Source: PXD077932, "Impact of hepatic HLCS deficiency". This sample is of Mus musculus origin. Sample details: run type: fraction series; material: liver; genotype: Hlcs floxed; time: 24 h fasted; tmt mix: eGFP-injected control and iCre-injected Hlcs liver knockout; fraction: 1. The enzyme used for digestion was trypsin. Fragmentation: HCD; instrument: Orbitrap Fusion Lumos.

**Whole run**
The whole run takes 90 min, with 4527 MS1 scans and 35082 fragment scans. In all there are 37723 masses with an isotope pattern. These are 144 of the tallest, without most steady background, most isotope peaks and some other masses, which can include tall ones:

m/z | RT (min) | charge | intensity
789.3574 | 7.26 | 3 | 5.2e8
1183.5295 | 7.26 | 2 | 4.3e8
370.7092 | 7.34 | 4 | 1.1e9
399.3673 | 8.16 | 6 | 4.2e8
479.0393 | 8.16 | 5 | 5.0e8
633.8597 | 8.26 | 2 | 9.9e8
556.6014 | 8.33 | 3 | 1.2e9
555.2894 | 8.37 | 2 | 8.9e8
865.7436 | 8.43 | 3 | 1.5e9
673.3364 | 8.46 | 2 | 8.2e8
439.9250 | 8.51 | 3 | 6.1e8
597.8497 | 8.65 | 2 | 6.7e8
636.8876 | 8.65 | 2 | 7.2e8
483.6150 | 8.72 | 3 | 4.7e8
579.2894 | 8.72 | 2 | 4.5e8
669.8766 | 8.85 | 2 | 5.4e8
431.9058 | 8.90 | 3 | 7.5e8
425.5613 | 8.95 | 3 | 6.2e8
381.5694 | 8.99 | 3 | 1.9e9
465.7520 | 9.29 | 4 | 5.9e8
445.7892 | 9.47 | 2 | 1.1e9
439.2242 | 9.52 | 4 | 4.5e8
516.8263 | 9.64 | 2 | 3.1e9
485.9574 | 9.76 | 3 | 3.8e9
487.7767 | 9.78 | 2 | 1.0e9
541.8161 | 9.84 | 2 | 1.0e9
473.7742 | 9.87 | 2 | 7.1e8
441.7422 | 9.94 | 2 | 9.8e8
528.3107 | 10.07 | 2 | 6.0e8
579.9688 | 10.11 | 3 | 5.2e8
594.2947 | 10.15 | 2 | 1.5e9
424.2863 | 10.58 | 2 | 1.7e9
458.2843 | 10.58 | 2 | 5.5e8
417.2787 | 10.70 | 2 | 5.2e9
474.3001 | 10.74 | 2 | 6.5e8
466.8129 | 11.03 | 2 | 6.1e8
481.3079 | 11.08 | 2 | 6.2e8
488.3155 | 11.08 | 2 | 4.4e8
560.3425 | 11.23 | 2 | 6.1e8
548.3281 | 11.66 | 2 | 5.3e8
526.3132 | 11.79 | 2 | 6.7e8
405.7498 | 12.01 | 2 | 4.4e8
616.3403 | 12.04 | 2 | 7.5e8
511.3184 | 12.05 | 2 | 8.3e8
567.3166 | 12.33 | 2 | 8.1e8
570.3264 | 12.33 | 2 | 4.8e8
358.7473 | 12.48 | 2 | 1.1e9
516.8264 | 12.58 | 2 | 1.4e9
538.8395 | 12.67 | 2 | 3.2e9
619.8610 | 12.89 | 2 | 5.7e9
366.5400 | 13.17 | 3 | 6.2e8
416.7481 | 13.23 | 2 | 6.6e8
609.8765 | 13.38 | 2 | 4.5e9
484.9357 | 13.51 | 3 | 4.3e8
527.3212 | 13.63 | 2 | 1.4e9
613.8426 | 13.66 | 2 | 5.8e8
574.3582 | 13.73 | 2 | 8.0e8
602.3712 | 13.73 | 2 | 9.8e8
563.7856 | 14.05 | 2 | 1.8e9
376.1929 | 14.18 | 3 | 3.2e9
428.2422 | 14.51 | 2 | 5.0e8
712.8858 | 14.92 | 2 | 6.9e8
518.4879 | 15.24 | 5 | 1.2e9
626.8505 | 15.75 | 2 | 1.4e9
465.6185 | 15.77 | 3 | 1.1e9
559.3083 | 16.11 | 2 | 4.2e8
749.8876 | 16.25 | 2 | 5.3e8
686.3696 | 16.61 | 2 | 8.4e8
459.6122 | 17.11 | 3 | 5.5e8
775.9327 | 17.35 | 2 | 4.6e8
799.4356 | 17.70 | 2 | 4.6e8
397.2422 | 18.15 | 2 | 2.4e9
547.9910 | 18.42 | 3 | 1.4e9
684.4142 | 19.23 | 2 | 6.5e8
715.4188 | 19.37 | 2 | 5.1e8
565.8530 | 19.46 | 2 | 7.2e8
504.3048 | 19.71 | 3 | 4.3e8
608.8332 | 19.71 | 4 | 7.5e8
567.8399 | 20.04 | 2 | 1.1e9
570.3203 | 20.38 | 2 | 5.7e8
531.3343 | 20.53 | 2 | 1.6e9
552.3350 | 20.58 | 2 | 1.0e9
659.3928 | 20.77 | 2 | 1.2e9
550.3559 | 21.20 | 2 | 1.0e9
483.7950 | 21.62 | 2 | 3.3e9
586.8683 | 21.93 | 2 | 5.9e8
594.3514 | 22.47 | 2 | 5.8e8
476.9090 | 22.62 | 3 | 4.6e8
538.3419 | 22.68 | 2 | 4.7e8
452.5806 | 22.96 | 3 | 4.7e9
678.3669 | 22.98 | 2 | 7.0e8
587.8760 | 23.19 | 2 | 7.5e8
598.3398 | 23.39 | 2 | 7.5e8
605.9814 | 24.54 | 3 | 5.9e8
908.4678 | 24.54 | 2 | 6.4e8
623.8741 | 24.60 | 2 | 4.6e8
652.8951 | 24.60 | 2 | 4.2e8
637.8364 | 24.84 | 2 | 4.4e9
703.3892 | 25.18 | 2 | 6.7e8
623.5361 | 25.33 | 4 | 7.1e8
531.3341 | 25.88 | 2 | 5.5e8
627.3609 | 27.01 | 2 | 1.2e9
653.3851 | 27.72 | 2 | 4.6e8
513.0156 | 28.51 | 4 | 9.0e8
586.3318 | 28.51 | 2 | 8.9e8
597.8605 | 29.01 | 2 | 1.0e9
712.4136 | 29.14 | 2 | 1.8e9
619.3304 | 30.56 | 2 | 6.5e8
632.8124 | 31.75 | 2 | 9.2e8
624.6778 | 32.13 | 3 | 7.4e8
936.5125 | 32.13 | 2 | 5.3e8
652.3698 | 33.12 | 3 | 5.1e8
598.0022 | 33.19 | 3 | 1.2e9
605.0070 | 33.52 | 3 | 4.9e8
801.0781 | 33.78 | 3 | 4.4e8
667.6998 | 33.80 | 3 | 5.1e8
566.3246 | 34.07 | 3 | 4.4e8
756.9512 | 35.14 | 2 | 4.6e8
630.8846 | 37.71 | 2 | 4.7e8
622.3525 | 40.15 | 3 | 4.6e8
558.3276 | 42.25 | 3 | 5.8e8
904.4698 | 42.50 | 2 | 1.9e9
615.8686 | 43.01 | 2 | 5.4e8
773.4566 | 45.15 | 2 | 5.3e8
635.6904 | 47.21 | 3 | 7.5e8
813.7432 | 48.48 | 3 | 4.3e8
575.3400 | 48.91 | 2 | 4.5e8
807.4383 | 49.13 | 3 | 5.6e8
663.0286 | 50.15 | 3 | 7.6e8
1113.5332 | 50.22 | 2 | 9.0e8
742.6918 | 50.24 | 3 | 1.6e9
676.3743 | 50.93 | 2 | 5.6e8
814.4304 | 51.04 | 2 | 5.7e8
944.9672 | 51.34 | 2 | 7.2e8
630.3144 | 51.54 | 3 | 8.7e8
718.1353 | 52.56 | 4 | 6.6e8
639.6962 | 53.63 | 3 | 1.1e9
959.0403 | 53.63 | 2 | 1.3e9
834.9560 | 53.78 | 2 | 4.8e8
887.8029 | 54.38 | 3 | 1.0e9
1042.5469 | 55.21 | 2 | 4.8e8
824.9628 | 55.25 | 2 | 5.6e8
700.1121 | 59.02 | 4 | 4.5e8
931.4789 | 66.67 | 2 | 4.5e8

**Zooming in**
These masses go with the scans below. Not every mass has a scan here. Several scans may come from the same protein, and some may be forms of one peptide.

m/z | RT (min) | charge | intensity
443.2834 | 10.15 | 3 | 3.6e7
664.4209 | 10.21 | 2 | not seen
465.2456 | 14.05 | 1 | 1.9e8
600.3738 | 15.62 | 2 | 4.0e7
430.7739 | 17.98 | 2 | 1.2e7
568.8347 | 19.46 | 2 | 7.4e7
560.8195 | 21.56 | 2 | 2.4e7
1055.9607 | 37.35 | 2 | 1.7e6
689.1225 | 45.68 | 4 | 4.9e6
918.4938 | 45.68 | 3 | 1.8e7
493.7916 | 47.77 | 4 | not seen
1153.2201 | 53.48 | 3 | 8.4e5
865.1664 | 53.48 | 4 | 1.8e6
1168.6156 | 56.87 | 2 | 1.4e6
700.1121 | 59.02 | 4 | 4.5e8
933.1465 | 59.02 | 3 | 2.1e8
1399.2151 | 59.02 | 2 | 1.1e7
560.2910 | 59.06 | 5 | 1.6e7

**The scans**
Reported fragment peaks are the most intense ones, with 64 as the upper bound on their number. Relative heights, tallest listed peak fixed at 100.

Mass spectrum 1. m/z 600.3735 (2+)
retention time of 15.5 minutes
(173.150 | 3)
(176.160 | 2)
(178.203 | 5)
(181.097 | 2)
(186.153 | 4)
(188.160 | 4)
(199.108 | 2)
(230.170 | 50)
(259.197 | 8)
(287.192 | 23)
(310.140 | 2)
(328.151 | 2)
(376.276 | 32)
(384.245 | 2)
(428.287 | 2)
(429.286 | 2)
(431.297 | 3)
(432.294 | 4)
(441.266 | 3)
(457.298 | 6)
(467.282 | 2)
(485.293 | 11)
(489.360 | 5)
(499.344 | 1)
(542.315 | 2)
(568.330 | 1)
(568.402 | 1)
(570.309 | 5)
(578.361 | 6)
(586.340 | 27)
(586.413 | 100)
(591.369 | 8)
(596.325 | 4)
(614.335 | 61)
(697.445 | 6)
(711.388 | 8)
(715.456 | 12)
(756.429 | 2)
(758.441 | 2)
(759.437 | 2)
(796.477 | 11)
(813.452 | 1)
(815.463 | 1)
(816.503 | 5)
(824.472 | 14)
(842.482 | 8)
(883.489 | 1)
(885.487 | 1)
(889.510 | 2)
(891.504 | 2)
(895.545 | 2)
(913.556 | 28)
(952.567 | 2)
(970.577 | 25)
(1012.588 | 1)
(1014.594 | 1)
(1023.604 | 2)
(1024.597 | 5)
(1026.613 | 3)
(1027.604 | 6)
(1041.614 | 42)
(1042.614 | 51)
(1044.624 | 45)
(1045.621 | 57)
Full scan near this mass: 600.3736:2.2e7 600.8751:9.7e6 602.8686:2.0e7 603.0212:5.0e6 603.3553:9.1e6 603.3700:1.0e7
Likeliest peptide: (+229.16)-GPTEPLK(+229.16), 99%
Assignments: 586.413: y3+, 614.335: b4+, 230.170: whole tag, 376.276: y1+, 913.556: y6+, 586.340: a4+, 287.192: b1+, 824.472: b6+, 715.456: y4+, 485.293: b3+, 796.477: a6+, 591.369: prec-H2O++, 259.197: a1+, 711.388: b5+, 697.445: y4-H2O+, 457.298: a3+, 489.360: y2+, 816.503: y5+, 596.325: b4-H2O+, 384.245: b2+, 895.545: y6-H2O+, 310.140: int(PTE-H2O), 181.097: int(PT-H2O), 467.282: b3-H2O+, 328.151: int(PTE), 199.108: int(PT), 568.402: y3-H2O+

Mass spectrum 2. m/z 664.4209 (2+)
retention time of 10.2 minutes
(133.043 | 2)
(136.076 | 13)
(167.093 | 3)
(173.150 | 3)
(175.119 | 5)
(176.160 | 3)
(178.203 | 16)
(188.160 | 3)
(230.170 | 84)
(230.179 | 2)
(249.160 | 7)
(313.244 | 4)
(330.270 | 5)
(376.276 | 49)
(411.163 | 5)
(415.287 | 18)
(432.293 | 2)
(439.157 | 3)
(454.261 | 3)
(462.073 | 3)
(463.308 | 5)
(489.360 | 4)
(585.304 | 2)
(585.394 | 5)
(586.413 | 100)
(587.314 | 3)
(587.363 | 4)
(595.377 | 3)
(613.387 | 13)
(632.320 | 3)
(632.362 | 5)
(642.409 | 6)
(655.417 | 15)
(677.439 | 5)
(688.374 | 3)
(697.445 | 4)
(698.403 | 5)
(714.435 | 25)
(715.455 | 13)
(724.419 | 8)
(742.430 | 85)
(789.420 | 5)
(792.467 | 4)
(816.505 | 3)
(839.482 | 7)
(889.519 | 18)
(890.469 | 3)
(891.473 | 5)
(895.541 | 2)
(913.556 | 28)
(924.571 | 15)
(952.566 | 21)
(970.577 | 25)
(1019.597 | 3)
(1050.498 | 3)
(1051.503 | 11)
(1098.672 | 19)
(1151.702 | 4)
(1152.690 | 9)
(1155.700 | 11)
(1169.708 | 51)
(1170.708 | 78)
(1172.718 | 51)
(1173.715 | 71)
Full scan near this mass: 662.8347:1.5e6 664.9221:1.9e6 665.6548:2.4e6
Against scan 1, the neutral mass is about 128.09 Da heavier. The peaks in common include scan 1's y1+, y2+, y3+, y4+, y5+ and y6+. Moved by the same mass: that scan's b1+ to 415.287 (b2+ here), b3+ to 613.387 (b4+ here), b4+ to 742.430 (b5+ here), b5+ to 839.482 (b6+ here), b6+ to 952.566 (b7+ here).
Likeliest peptide: K(+229.16)GPTEPLK(+229.16), 65%; or (+229.16)-KGPTEPLK(+229.16), 30%
These differ only in where the modification sits.
Assignments (top candidate): 586.413: y3+, 742.430: b5+, 230.170: whole tag, 376.276: y1+, 913.556: y6+, 714.435: a5+, 970.577: y7+, 952.566: b7+, 415.287: b2+, 924.571: a7+, 655.417: prec-H2O++, 613.387: b4+, 715.455: y4+, 724.419: b5-H2O+, 839.482: b6+, 585.394: a4+, 330.270: a1+, 489.360: y2+, 697.445: y4-H2O+, 595.377: b4-H2O+, 816.505: y5+, 895.541: y6-H2O+

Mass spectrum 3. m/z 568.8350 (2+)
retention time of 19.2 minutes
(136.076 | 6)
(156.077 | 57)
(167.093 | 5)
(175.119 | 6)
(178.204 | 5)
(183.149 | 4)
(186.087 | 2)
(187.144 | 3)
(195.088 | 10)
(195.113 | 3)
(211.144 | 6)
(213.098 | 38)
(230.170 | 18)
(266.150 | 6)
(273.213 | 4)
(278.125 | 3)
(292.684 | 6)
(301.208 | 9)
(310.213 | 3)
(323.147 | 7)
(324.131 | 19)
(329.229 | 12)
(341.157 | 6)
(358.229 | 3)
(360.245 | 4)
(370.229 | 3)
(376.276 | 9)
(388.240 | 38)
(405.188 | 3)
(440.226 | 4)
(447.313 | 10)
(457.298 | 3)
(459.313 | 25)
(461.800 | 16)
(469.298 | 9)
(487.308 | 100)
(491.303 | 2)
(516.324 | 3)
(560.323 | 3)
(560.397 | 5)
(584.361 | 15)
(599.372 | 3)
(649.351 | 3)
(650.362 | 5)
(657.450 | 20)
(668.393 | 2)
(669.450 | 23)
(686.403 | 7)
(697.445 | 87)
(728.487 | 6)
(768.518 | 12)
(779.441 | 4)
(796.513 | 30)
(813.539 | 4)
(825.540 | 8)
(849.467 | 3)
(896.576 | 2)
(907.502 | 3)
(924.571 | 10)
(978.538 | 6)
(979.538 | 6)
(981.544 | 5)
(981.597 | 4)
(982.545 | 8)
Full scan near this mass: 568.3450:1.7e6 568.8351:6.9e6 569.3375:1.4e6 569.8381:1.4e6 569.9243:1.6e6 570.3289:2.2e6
Likeliest peptide: (+229.16)-ASVPLVQGH, 99%
Assignments: 487.308: b3+, 697.445: b5+, 156.077: y1+, 388.240: b2+, 213.098: y2+, 796.513: b6+, 459.313: a3+, 669.450: a5+, 324.131: y3-NH3+, 230.170: whole tag, 584.361: b4+, 768.518: a6+, 924.571: b7+, 195.088: y2-H2O+, 301.208: b1+, 469.298: b3-H2O+, 323.147: y3-H2O+, 341.157: y3+, 211.144: int(PL), 650.362: y6+, 183.149: int(PL-CO), 360.245: a2+, 440.226: y4+, 981.597: b8+, 273.213: a1+, 310.213: int(VPL), 370.229: b2-H2O+, 560.323: prec-NH3++, 896.576: a7+, 186.087: int(QG)

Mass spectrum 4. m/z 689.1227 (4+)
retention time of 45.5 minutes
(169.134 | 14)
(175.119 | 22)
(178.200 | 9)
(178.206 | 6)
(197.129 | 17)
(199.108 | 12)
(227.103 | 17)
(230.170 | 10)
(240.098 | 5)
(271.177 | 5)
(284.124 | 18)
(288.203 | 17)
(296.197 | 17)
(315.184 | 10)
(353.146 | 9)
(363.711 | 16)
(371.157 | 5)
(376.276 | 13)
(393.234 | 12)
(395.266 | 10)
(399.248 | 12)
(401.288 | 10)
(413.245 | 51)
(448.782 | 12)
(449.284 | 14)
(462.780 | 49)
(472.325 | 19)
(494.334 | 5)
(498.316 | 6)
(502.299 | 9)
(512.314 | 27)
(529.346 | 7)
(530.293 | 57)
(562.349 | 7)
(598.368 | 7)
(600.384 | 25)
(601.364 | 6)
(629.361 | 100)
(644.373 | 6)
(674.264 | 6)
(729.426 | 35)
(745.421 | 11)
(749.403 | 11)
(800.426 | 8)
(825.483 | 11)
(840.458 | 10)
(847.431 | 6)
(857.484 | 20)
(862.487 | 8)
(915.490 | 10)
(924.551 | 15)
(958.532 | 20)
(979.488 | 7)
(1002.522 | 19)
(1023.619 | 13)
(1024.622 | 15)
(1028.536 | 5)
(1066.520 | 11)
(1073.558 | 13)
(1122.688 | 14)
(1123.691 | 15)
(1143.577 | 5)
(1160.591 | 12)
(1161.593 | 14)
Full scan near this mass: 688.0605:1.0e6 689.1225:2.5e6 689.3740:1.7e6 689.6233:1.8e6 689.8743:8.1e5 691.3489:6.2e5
Likeliest peptide: (+229.16)-YHVPVVVVPEGSTSDTQEQAILR, 99%
Assignments: 629.361: b3+, 530.293: b2+, 413.245: b5++, 462.780: b6++, 729.426: y6+, 512.314: b7++, 600.384: y5+, 175.119: y1+, 857.484: y7+, 958.532: y8+, 472.325: y4+, 284.124: int(PEG), 288.203: y2+, 197.129: int(VP), 227.103: int(PE), 296.197: int(VPV), 363.711: b4++, 1024.622: b7+ M+1, 924.551: b6+, 1123.691: b8+ M+1, 1161.593: y10+ M+1, 169.134: int(VP-CO), 1122.688: b8+, 1073.558: y9+, 1023.619: b7+, 1160.591: y10+, 199.108: int(PE-CO), 393.234: b1+, 825.483: b5+, 315.184: b3++, 401.288: y3+, 840.458: y7-NH3+, 230.170: whole tag, 395.266: int(VPVV), 502.299: a2+, 601.364: a3+, 271.177: y2-NH3+, 371.157: int(PEGS), 494.334: int(PVVVV)

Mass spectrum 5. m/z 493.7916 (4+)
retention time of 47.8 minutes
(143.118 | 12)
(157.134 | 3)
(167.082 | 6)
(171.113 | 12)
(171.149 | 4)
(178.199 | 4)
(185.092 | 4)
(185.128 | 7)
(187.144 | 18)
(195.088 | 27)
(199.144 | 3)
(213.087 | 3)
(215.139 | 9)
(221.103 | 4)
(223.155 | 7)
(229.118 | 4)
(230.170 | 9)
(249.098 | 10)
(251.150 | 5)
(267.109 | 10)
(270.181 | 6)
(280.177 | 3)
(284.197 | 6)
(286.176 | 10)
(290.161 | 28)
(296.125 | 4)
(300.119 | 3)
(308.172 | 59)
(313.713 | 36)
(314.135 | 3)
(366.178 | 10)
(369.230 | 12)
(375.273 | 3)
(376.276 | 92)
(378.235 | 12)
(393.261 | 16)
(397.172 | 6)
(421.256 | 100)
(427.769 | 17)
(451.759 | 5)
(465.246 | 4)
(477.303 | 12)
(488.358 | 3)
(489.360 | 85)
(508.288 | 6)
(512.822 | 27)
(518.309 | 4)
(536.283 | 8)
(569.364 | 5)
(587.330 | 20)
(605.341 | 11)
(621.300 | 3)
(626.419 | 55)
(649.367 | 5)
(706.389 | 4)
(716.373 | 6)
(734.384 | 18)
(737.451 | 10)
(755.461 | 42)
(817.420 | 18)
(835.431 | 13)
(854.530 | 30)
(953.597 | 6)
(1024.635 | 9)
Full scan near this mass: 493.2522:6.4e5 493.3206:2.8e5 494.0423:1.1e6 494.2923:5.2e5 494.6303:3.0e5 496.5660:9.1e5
Likeliest peptide: HGLLPSETIAVVEHIK(+229.16), 99%
Assignments: 421.256: b4+, 376.276: y1+, 489.360: y2+, 308.172: b3+, 626.419: y3+, 755.461: y4+, 313.713: y3++, 854.530: y5+, 290.161: b3-H2O+, 512.822: y7++, 195.088: b2+, 587.330: b6-H2O+, 187.144: int(TI-CO), 817.420: b8-H2O+, 734.384: b7+, 427.769: y5++, 393.261: a4+, 835.431: b8+, 378.235: y4++, 369.230: y4-H2O++, 143.118: int(GL-CO), 171.113: int(GL), 477.303: y6++, 605.341: b6+, 737.451: y4-H2O+, 286.176: int(TIA), 366.178: int(VEH), 249.098: int(EH-H2O), 267.109: int(EH), 230.170: whole tag, 1024.635: y7+, 215.139: int(TI), 185.128: int(IA), 223.155: int(HI-CO), 284.197: int(GLL), 953.597: y6+, 270.181: int(AVV), 716.373: b7-H2O+, 167.082: int(PS-H2O), 569.364: y8++, 251.150: int(HI), 706.389: a7+, 171.149: int(VV-CO), 229.118: int(VE), 465.246: int(VVEH), 185.092: int(PS), 518.309: b5+, 296.125: int(PSE-H2O), 280.177: a3+, 199.144: int(VV), 314.135: int(PSE), 157.134: int(IA-CO)

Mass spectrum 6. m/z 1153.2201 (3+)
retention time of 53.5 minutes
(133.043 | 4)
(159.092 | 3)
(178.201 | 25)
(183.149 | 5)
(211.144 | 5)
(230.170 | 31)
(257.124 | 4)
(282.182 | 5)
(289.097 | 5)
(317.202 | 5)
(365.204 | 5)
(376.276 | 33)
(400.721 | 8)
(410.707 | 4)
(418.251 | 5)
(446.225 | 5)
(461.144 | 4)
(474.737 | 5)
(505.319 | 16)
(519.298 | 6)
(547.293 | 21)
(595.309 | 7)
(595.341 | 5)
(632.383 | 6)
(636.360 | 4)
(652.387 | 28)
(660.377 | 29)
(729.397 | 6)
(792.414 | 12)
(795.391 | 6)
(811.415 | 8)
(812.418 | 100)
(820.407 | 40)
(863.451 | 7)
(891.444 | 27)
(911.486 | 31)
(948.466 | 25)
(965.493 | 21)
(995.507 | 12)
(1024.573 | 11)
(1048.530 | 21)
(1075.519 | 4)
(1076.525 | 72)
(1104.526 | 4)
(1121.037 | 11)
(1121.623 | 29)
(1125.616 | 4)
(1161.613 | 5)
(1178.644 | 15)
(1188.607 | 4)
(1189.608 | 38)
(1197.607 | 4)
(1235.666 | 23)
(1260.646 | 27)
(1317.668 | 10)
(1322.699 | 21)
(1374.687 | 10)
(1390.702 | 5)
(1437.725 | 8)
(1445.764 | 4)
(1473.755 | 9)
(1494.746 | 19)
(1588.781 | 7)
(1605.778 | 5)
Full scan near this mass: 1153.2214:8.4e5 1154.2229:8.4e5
Likeliest peptide: (+229.16)-STELC(+57.02)AGQLAGGVDSC(+57.02)QGDSGGPLVC(+57.02)FEK(+229.16), 99%
Assignments: 812.418: y4+, 1076.525: b8+, 820.407: b5+, 1189.608: b9+, 376.276: y1+, 230.170: whole tag, 911.486: y5+, 1121.623: y7+, 660.377: b4+, 652.387: y3+, 891.444: b6+, 1260.646: b10+, 948.466: b7+, 1235.666: y9+, 1322.699: y10+, 1048.530: a8+, 547.293: b3+, 1494.746: y12+, 505.319: y2+, 1178.644: y8+, 792.414: a5+, 1024.573: y6+, 1317.668: b11+, 1374.687: b12+, 1473.755: b13+, 1437.725: y11+, 1588.781: b14+, 863.451: a6+, 519.298: a3+, 795.391: y4-NH3+, 632.383: a4+, 317.202: b1+, 1161.613: y8-NH3+, 183.149: int(PL-CO), 418.251: b2+, 1605.778: y13-NH3+, 211.144: int(PL), 289.097: int(C(+57.02)Q), 1445.764: a13+, 133.043: immonium C(cam), 461.144: int(C(+57.02)QGD), 257.124: int(AGQ)

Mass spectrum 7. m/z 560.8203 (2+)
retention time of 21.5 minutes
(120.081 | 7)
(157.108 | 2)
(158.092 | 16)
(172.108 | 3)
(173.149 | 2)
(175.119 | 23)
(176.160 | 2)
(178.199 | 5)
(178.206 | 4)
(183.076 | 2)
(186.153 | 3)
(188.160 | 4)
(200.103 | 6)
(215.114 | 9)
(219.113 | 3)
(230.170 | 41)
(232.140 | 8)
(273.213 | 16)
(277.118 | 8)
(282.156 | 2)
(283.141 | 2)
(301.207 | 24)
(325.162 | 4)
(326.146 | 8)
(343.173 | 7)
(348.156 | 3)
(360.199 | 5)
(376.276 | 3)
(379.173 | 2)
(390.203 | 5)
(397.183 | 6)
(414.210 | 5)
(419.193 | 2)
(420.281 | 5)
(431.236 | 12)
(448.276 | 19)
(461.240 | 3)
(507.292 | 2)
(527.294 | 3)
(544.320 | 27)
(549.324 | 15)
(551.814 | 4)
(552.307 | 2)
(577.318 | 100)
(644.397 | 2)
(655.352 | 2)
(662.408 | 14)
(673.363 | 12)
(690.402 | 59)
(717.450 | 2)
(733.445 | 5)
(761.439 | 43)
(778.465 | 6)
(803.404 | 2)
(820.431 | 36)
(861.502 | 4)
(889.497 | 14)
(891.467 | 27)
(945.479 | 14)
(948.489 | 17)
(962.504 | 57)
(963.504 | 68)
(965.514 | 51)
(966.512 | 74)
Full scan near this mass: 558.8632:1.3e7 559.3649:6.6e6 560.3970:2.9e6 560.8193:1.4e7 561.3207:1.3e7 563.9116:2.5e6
Likeliest peptide: (+229.16)-AFEIAQGR, 99%
Assignments: 577.318: b3+, 690.402: b4+, 761.439: b5+, 230.170: whole tag, 820.431: y7+, 544.320: y5+, 301.207: b1+, 175.119: y1+, 448.276: b2+, 158.092: y1-NH3+, 273.213: a1+, 549.324: a3+, 889.497: b6+, 662.408: a4+, 673.363: y6+, 431.236: y4+, 215.114: y2-NH3+, 232.140: y2+, 277.118: int(FE), 343.173: y3-NH3+, 120.081: immonium F, 200.103: int(AQ), 420.281: a2+, 414.210: y4-NH3+, 390.203: int(FEI), 733.445: a5+, 360.199: y3+, 551.814: prec-H2O++, 861.502: a6+, 172.108: int(AQ-CO), 527.294: y5-NH3+, 461.240: int(FEIA), 552.307: prec-NH3++, 655.352: y6-H2O+, 803.404: y7-NH3+, 157.108: y1-H2O+

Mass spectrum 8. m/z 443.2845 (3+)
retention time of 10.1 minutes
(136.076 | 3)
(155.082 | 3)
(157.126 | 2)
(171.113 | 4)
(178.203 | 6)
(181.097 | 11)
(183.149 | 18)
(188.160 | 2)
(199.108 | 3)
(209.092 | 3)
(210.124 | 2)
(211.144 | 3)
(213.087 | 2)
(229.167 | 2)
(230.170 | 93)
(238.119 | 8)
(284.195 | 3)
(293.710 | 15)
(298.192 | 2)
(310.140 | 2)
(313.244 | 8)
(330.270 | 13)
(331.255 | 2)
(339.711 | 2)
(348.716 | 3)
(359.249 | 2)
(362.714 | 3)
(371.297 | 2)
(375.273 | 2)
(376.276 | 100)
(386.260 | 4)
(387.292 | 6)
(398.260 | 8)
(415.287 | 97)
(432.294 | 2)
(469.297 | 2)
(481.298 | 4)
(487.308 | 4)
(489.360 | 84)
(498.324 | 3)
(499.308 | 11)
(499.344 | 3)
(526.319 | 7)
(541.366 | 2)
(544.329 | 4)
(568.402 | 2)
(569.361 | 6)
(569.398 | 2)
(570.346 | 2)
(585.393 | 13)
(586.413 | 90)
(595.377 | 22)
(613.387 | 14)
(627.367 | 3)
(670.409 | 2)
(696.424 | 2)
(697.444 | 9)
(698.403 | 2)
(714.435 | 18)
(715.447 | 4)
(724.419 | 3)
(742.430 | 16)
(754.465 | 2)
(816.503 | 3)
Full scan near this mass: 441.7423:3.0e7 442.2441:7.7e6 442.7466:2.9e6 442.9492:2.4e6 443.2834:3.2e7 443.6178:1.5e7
Relative to scan 1, the neutral mass is about 128.10 Da heavier. The peaks in common include scan 1's y1+, y2+, y3+ and y5+. Moved by the same mass: scan 1's b1+ to 415.287 (b2+ here), b3+ to 613.387 (b4+ here), b4+ to 742.430 (b5+ here).
Likeliest peptide: K(+229.16)GPTEPLK(+229.16), 75%; or (+229.16)-KGPTEPLK(+229.16), 15%
These differ only in where the modification sits.
Assignments (top candidate): 376.276: y1+, 415.287: b2+, 230.170: whole tag, 586.413: y3+, 489.360: y2+, 595.377: b4-H2O+, 183.149: int(PL-CO), 714.435: a5+, 742.430: b5+, 293.710: y3++, 613.387: b4+, 585.393: a4+, 330.270: a1+, 181.097: int(PT-H2O), 697.444: y4-H2O+, 398.260: b2-NH3+, 387.292: a2+, 171.113: int(PT-CO), 816.503: y5+, 211.144: int(PL), 199.108: int(PT), 724.419: b5-H2O+, 155.082: int(GP), 362.714: b5-H2O++, 298.192: b4-H2O++, 359.249: y1-NH3+, 568.402: y3-H2O+

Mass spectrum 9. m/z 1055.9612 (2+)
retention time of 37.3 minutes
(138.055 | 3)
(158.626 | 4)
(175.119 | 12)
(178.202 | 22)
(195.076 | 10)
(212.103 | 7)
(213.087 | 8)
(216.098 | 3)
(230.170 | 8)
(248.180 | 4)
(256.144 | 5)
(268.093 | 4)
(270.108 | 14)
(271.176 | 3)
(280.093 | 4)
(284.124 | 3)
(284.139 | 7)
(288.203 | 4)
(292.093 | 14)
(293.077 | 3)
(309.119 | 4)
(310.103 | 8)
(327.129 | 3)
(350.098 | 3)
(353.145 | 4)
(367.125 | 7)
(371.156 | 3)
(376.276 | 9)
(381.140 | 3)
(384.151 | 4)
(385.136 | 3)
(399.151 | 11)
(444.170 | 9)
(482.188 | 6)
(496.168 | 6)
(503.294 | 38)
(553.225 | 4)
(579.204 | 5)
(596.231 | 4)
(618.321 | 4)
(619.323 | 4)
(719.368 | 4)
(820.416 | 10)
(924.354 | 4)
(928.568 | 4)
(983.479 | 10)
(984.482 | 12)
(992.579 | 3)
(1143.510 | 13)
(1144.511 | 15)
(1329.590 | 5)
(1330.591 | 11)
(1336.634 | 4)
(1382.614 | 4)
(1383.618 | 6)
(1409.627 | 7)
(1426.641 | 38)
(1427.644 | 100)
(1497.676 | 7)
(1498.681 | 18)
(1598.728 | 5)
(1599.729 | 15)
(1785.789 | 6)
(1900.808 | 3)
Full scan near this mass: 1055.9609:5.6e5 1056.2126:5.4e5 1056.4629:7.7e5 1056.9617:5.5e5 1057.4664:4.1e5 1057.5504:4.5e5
Likeliest peptide: NPDGETAPWC(+57.02)YTTDSQLR, 99%
Assignments: 1426.641: y11+, 503.294: y4+, 1144.511: y9+ M+1, 270.108: int(PDG), 1143.510: y9+, 175.119: y1+, 984.482: y8+ M+1, 399.151: int(PDGE), 983.479: y8+, 195.076: b2-NH3+, 820.416: y7+, 444.170: int(PWC(+57.02)), 310.103: b3-NH3+, 212.103: b2+, 1497.676: y12+, 367.125: b4-NH3+, 1409.627: y11-NH3+, 496.168: b5-NH3+, 1329.590: y10+, 1598.728: y13+, 384.151: b4+, 309.119: b3-H2O+, 719.368: y6+, 596.231: b6-H2O+, 288.203: y2+, 618.321: y5+, 271.176: y2-NH3+, 327.129: b3+

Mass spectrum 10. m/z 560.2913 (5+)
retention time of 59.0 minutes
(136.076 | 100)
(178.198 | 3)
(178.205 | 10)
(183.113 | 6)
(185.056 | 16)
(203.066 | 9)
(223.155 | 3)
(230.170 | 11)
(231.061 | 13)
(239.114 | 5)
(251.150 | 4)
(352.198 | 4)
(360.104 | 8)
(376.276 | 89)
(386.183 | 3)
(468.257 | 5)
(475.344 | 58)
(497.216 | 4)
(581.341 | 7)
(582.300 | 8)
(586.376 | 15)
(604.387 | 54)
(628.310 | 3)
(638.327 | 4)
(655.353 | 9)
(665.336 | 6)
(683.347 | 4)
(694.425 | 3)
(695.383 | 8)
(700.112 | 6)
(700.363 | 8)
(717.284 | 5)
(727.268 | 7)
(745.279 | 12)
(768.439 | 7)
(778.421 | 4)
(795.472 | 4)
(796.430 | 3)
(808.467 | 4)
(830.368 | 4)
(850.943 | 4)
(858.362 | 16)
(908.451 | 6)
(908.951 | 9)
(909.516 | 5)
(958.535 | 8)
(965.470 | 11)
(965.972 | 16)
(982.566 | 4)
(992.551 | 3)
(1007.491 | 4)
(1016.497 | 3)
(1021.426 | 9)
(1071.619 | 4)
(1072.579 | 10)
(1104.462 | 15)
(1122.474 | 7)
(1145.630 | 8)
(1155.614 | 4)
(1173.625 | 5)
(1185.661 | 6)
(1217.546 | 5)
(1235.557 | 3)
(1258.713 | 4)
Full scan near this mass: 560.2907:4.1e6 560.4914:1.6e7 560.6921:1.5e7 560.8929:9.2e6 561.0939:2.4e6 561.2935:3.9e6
Likeliest peptide: DDEFTHLYTLIVRPDNTYEVK(+229.16), 99%
Assignments: 136.076: immonium Y, 376.276: y1+, 475.344: y2+, 604.387: y3+, 858.362: b7+, 965.972: b16++ M+1, 586.376: y3-H2O+, 1104.462: b9-H2O+, 231.061: b2+, 745.279: b6+, 965.470: b16++, 230.170: whole tag, 1021.426: b8+, 203.066: a2+, 908.951: b15++ M+1, 360.104: b3+, 700.363: prec++++ M+1, 1122.474: b9+, 727.268: b6-H2O+, 908.451: b15++, 700.112: prec++++, 717.284: a6+, 239.114: int(TH), 468.257: int(VRPD), 1217.546: b10-H2O+, 850.943: b14++, 251.150: int(HL), 1007.491: b17-NH3++, 830.368: a7+, 352.198: int(THL), 1235.557: b10+, 386.183: int(FTH), 223.155: int(HL-CO)

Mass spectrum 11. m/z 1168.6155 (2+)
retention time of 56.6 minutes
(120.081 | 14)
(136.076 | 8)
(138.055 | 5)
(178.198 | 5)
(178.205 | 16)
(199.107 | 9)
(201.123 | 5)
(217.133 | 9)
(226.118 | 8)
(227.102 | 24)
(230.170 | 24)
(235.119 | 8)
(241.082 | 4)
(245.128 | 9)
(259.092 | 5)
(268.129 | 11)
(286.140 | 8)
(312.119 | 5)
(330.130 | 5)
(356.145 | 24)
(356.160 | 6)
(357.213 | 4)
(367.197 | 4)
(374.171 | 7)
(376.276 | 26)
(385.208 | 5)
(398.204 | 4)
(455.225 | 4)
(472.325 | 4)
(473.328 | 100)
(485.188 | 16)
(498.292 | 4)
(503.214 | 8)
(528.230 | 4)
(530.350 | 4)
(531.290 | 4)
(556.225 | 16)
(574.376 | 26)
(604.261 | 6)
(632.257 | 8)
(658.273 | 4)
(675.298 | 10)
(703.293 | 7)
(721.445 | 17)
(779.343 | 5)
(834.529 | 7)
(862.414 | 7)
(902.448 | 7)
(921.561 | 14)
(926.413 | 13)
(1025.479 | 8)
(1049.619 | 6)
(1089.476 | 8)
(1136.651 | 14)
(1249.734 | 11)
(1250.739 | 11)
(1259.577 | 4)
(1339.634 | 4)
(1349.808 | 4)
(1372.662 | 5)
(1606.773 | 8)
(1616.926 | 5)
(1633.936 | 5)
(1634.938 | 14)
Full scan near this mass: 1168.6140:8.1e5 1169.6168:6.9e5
Likeliest peptide: FPEEEAPSTVLSQSLFTPK(+229.16), 99%
Assignments: 473.328: y2+, 574.376: y3+, 376.276: y1+, 227.102: int(PE), 356.145: int(PEE), 230.170: whole tag, 721.445: y4+, 485.188: int(PEEE), 556.225: int(PEEEA), 1136.651: y8+, 921.561: y6+, 120.081: immonium F, 268.129: int(PST-H2O), 1250.739: y9+ M+1, 1249.734: y9+, 675.298: a6+, 199.107: int(TP), 245.128: b2+, 217.133: a2+, 503.214: b4+, 286.140: int(PST), 632.257: b5+, 834.529: y5+, 703.293: b6+, 374.171: b3+, 1049.619: y7+, 604.261: a5+, 356.160: b3-H2O+, 330.130: int(EEA), 1633.936: y13+, 201.123: int(TV), 385.208: int(PSTV), 312.119: int(EEA-H2O), 259.092: int(EE), 498.292: int(PSTVL), 241.082: int(EE-H2O)

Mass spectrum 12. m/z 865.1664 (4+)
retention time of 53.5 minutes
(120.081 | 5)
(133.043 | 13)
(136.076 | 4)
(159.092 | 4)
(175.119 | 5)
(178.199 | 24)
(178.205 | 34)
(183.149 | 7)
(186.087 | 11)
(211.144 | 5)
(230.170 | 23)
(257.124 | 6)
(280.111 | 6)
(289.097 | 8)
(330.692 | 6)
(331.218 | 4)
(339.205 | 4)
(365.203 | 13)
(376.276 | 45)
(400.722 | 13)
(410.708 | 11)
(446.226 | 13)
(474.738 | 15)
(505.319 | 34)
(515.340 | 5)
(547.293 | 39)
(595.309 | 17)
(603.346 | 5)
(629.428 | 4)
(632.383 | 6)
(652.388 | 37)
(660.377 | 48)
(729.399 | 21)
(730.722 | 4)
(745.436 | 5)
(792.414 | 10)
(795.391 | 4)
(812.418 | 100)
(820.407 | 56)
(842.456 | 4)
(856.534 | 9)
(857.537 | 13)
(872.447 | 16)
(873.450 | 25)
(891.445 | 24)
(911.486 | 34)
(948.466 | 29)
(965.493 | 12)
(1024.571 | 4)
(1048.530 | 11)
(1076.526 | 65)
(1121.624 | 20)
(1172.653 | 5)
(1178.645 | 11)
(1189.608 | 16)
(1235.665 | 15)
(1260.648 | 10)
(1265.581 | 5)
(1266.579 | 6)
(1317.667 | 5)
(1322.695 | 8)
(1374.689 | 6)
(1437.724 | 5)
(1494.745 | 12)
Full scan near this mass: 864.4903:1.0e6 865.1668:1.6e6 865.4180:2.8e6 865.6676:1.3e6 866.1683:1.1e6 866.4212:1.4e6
Same neutral mass as scan 6, at another charge and at about the same time. Recurring here: scan 6's y5+, y6+, y7+, y8+, y9+, y10+, y11+ and y12+.
Likeliest peptide: (+229.16)-STELC(+57.02)AGQLAGGVDSC(+57.02)QGDSGGPLVC(+57.02)FEK(+229.16), 99%
Assignments: 812.418: y4+, 1076.526: b8+, 820.407: b5+, 660.377: b4+, 376.276: y1+, 547.293: b3+, 652.388: y3+, 505.319: y2+, 911.486: y5+, 948.466: b7+, 891.445: b6+, 230.170: whole tag, 1121.624: y7+, 1189.608: b9+, 1235.665: y9+, 133.043: immonium C(cam), 1494.745: y12+, 1178.645: y8+, 186.087: int(GQ), 1048.530: a8+, 792.414: a5+, 1260.648: b10+, 289.097: int(C(+57.02)Q), 1322.695: y10+, 183.149: int(PL-CO), 632.383: a4+, 257.124: int(AGQ), 1374.689: b12+, 120.081: immonium F, 1437.724: y11+, 1317.667: b11+, 211.144: int(PL), 1024.571: y6+, 795.391: y4-NH3+

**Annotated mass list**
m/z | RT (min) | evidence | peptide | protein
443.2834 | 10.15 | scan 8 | K(+229.16)GPTEPLK(+229.16) (site uncertain) | Plpbp
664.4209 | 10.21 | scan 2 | K(+229.16)GPTEPLK(+229.16) (site uncertain) | Plpbp
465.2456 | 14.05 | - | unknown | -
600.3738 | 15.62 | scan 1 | (+229.16)-GPTEPLK(+229.16) | Plpbp
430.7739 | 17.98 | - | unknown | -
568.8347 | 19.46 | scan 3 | (+229.16)-ASVPLVQGH | Plpbp
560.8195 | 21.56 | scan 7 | (+229.16)-AFEIAQGR | Acad12
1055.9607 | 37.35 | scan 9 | NPDGETAPWC(+57.02)YTTDSQLR | Plg
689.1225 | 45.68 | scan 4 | (+229.16)-YHVPVVVVPEGSTSDTQEQAILR | Rpn2
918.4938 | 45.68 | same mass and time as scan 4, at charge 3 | (+229.16)-YHVPVVVVPEGSTSDTQEQAILR | Rpn2
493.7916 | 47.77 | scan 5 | HGLLPSETIAVVEHIK(+229.16) | Plpbp
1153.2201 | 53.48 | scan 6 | (+229.16)-STELC(+57.02)AGQLAGGVDSC(+57.02)QGDSGGPLVC(+57.02)FEK(+229.16) | Plg
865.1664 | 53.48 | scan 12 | (+229.16)-STELC(+57.02)AGQLAGGVDSC(+57.02)QGDSGGPLVC(+57.02)FEK(+229.16) | Plg
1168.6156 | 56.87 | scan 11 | FPEEEAPSTVLSQSLFTPK(+229.16) | Rpn2
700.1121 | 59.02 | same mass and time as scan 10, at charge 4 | DDEFTHLYTLIVRPDNTYEVK(+229.16) | Calr
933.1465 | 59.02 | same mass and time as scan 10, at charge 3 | DDEFTHLYTLIVRPDNTYEVK(+229.16) | Calr
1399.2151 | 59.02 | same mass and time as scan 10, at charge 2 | DDEFTHLYTLIVRPDNTYEVK(+229.16) | Calr
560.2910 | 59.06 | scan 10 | DDEFTHLYTLIVRPDNTYEVK(+229.16) | Calr

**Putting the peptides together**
- Scans 1, 2, 3, 5 and 8: 4 peptides of Pyridoxal phosphate homeostasis protein (Plpbp, Q9Z2Y8). These scans cover residues 133-140, 154-169 and 266-274 of its 274 residues.
- Scans 4 and 11: 2 peptides of Dolichyl-diphosphooligosaccharide--protein glycosyltransferase subunit 2 (Rpn2, Q9DBG6). These scans cover residues 267-289 and 505-523 of its 631 residues.
- Scans 6, 9 and 12: 2 peptides of Plasminogen (Plg, P20918). These scans cover residues 326-343 and 743-771 of its 812 residues.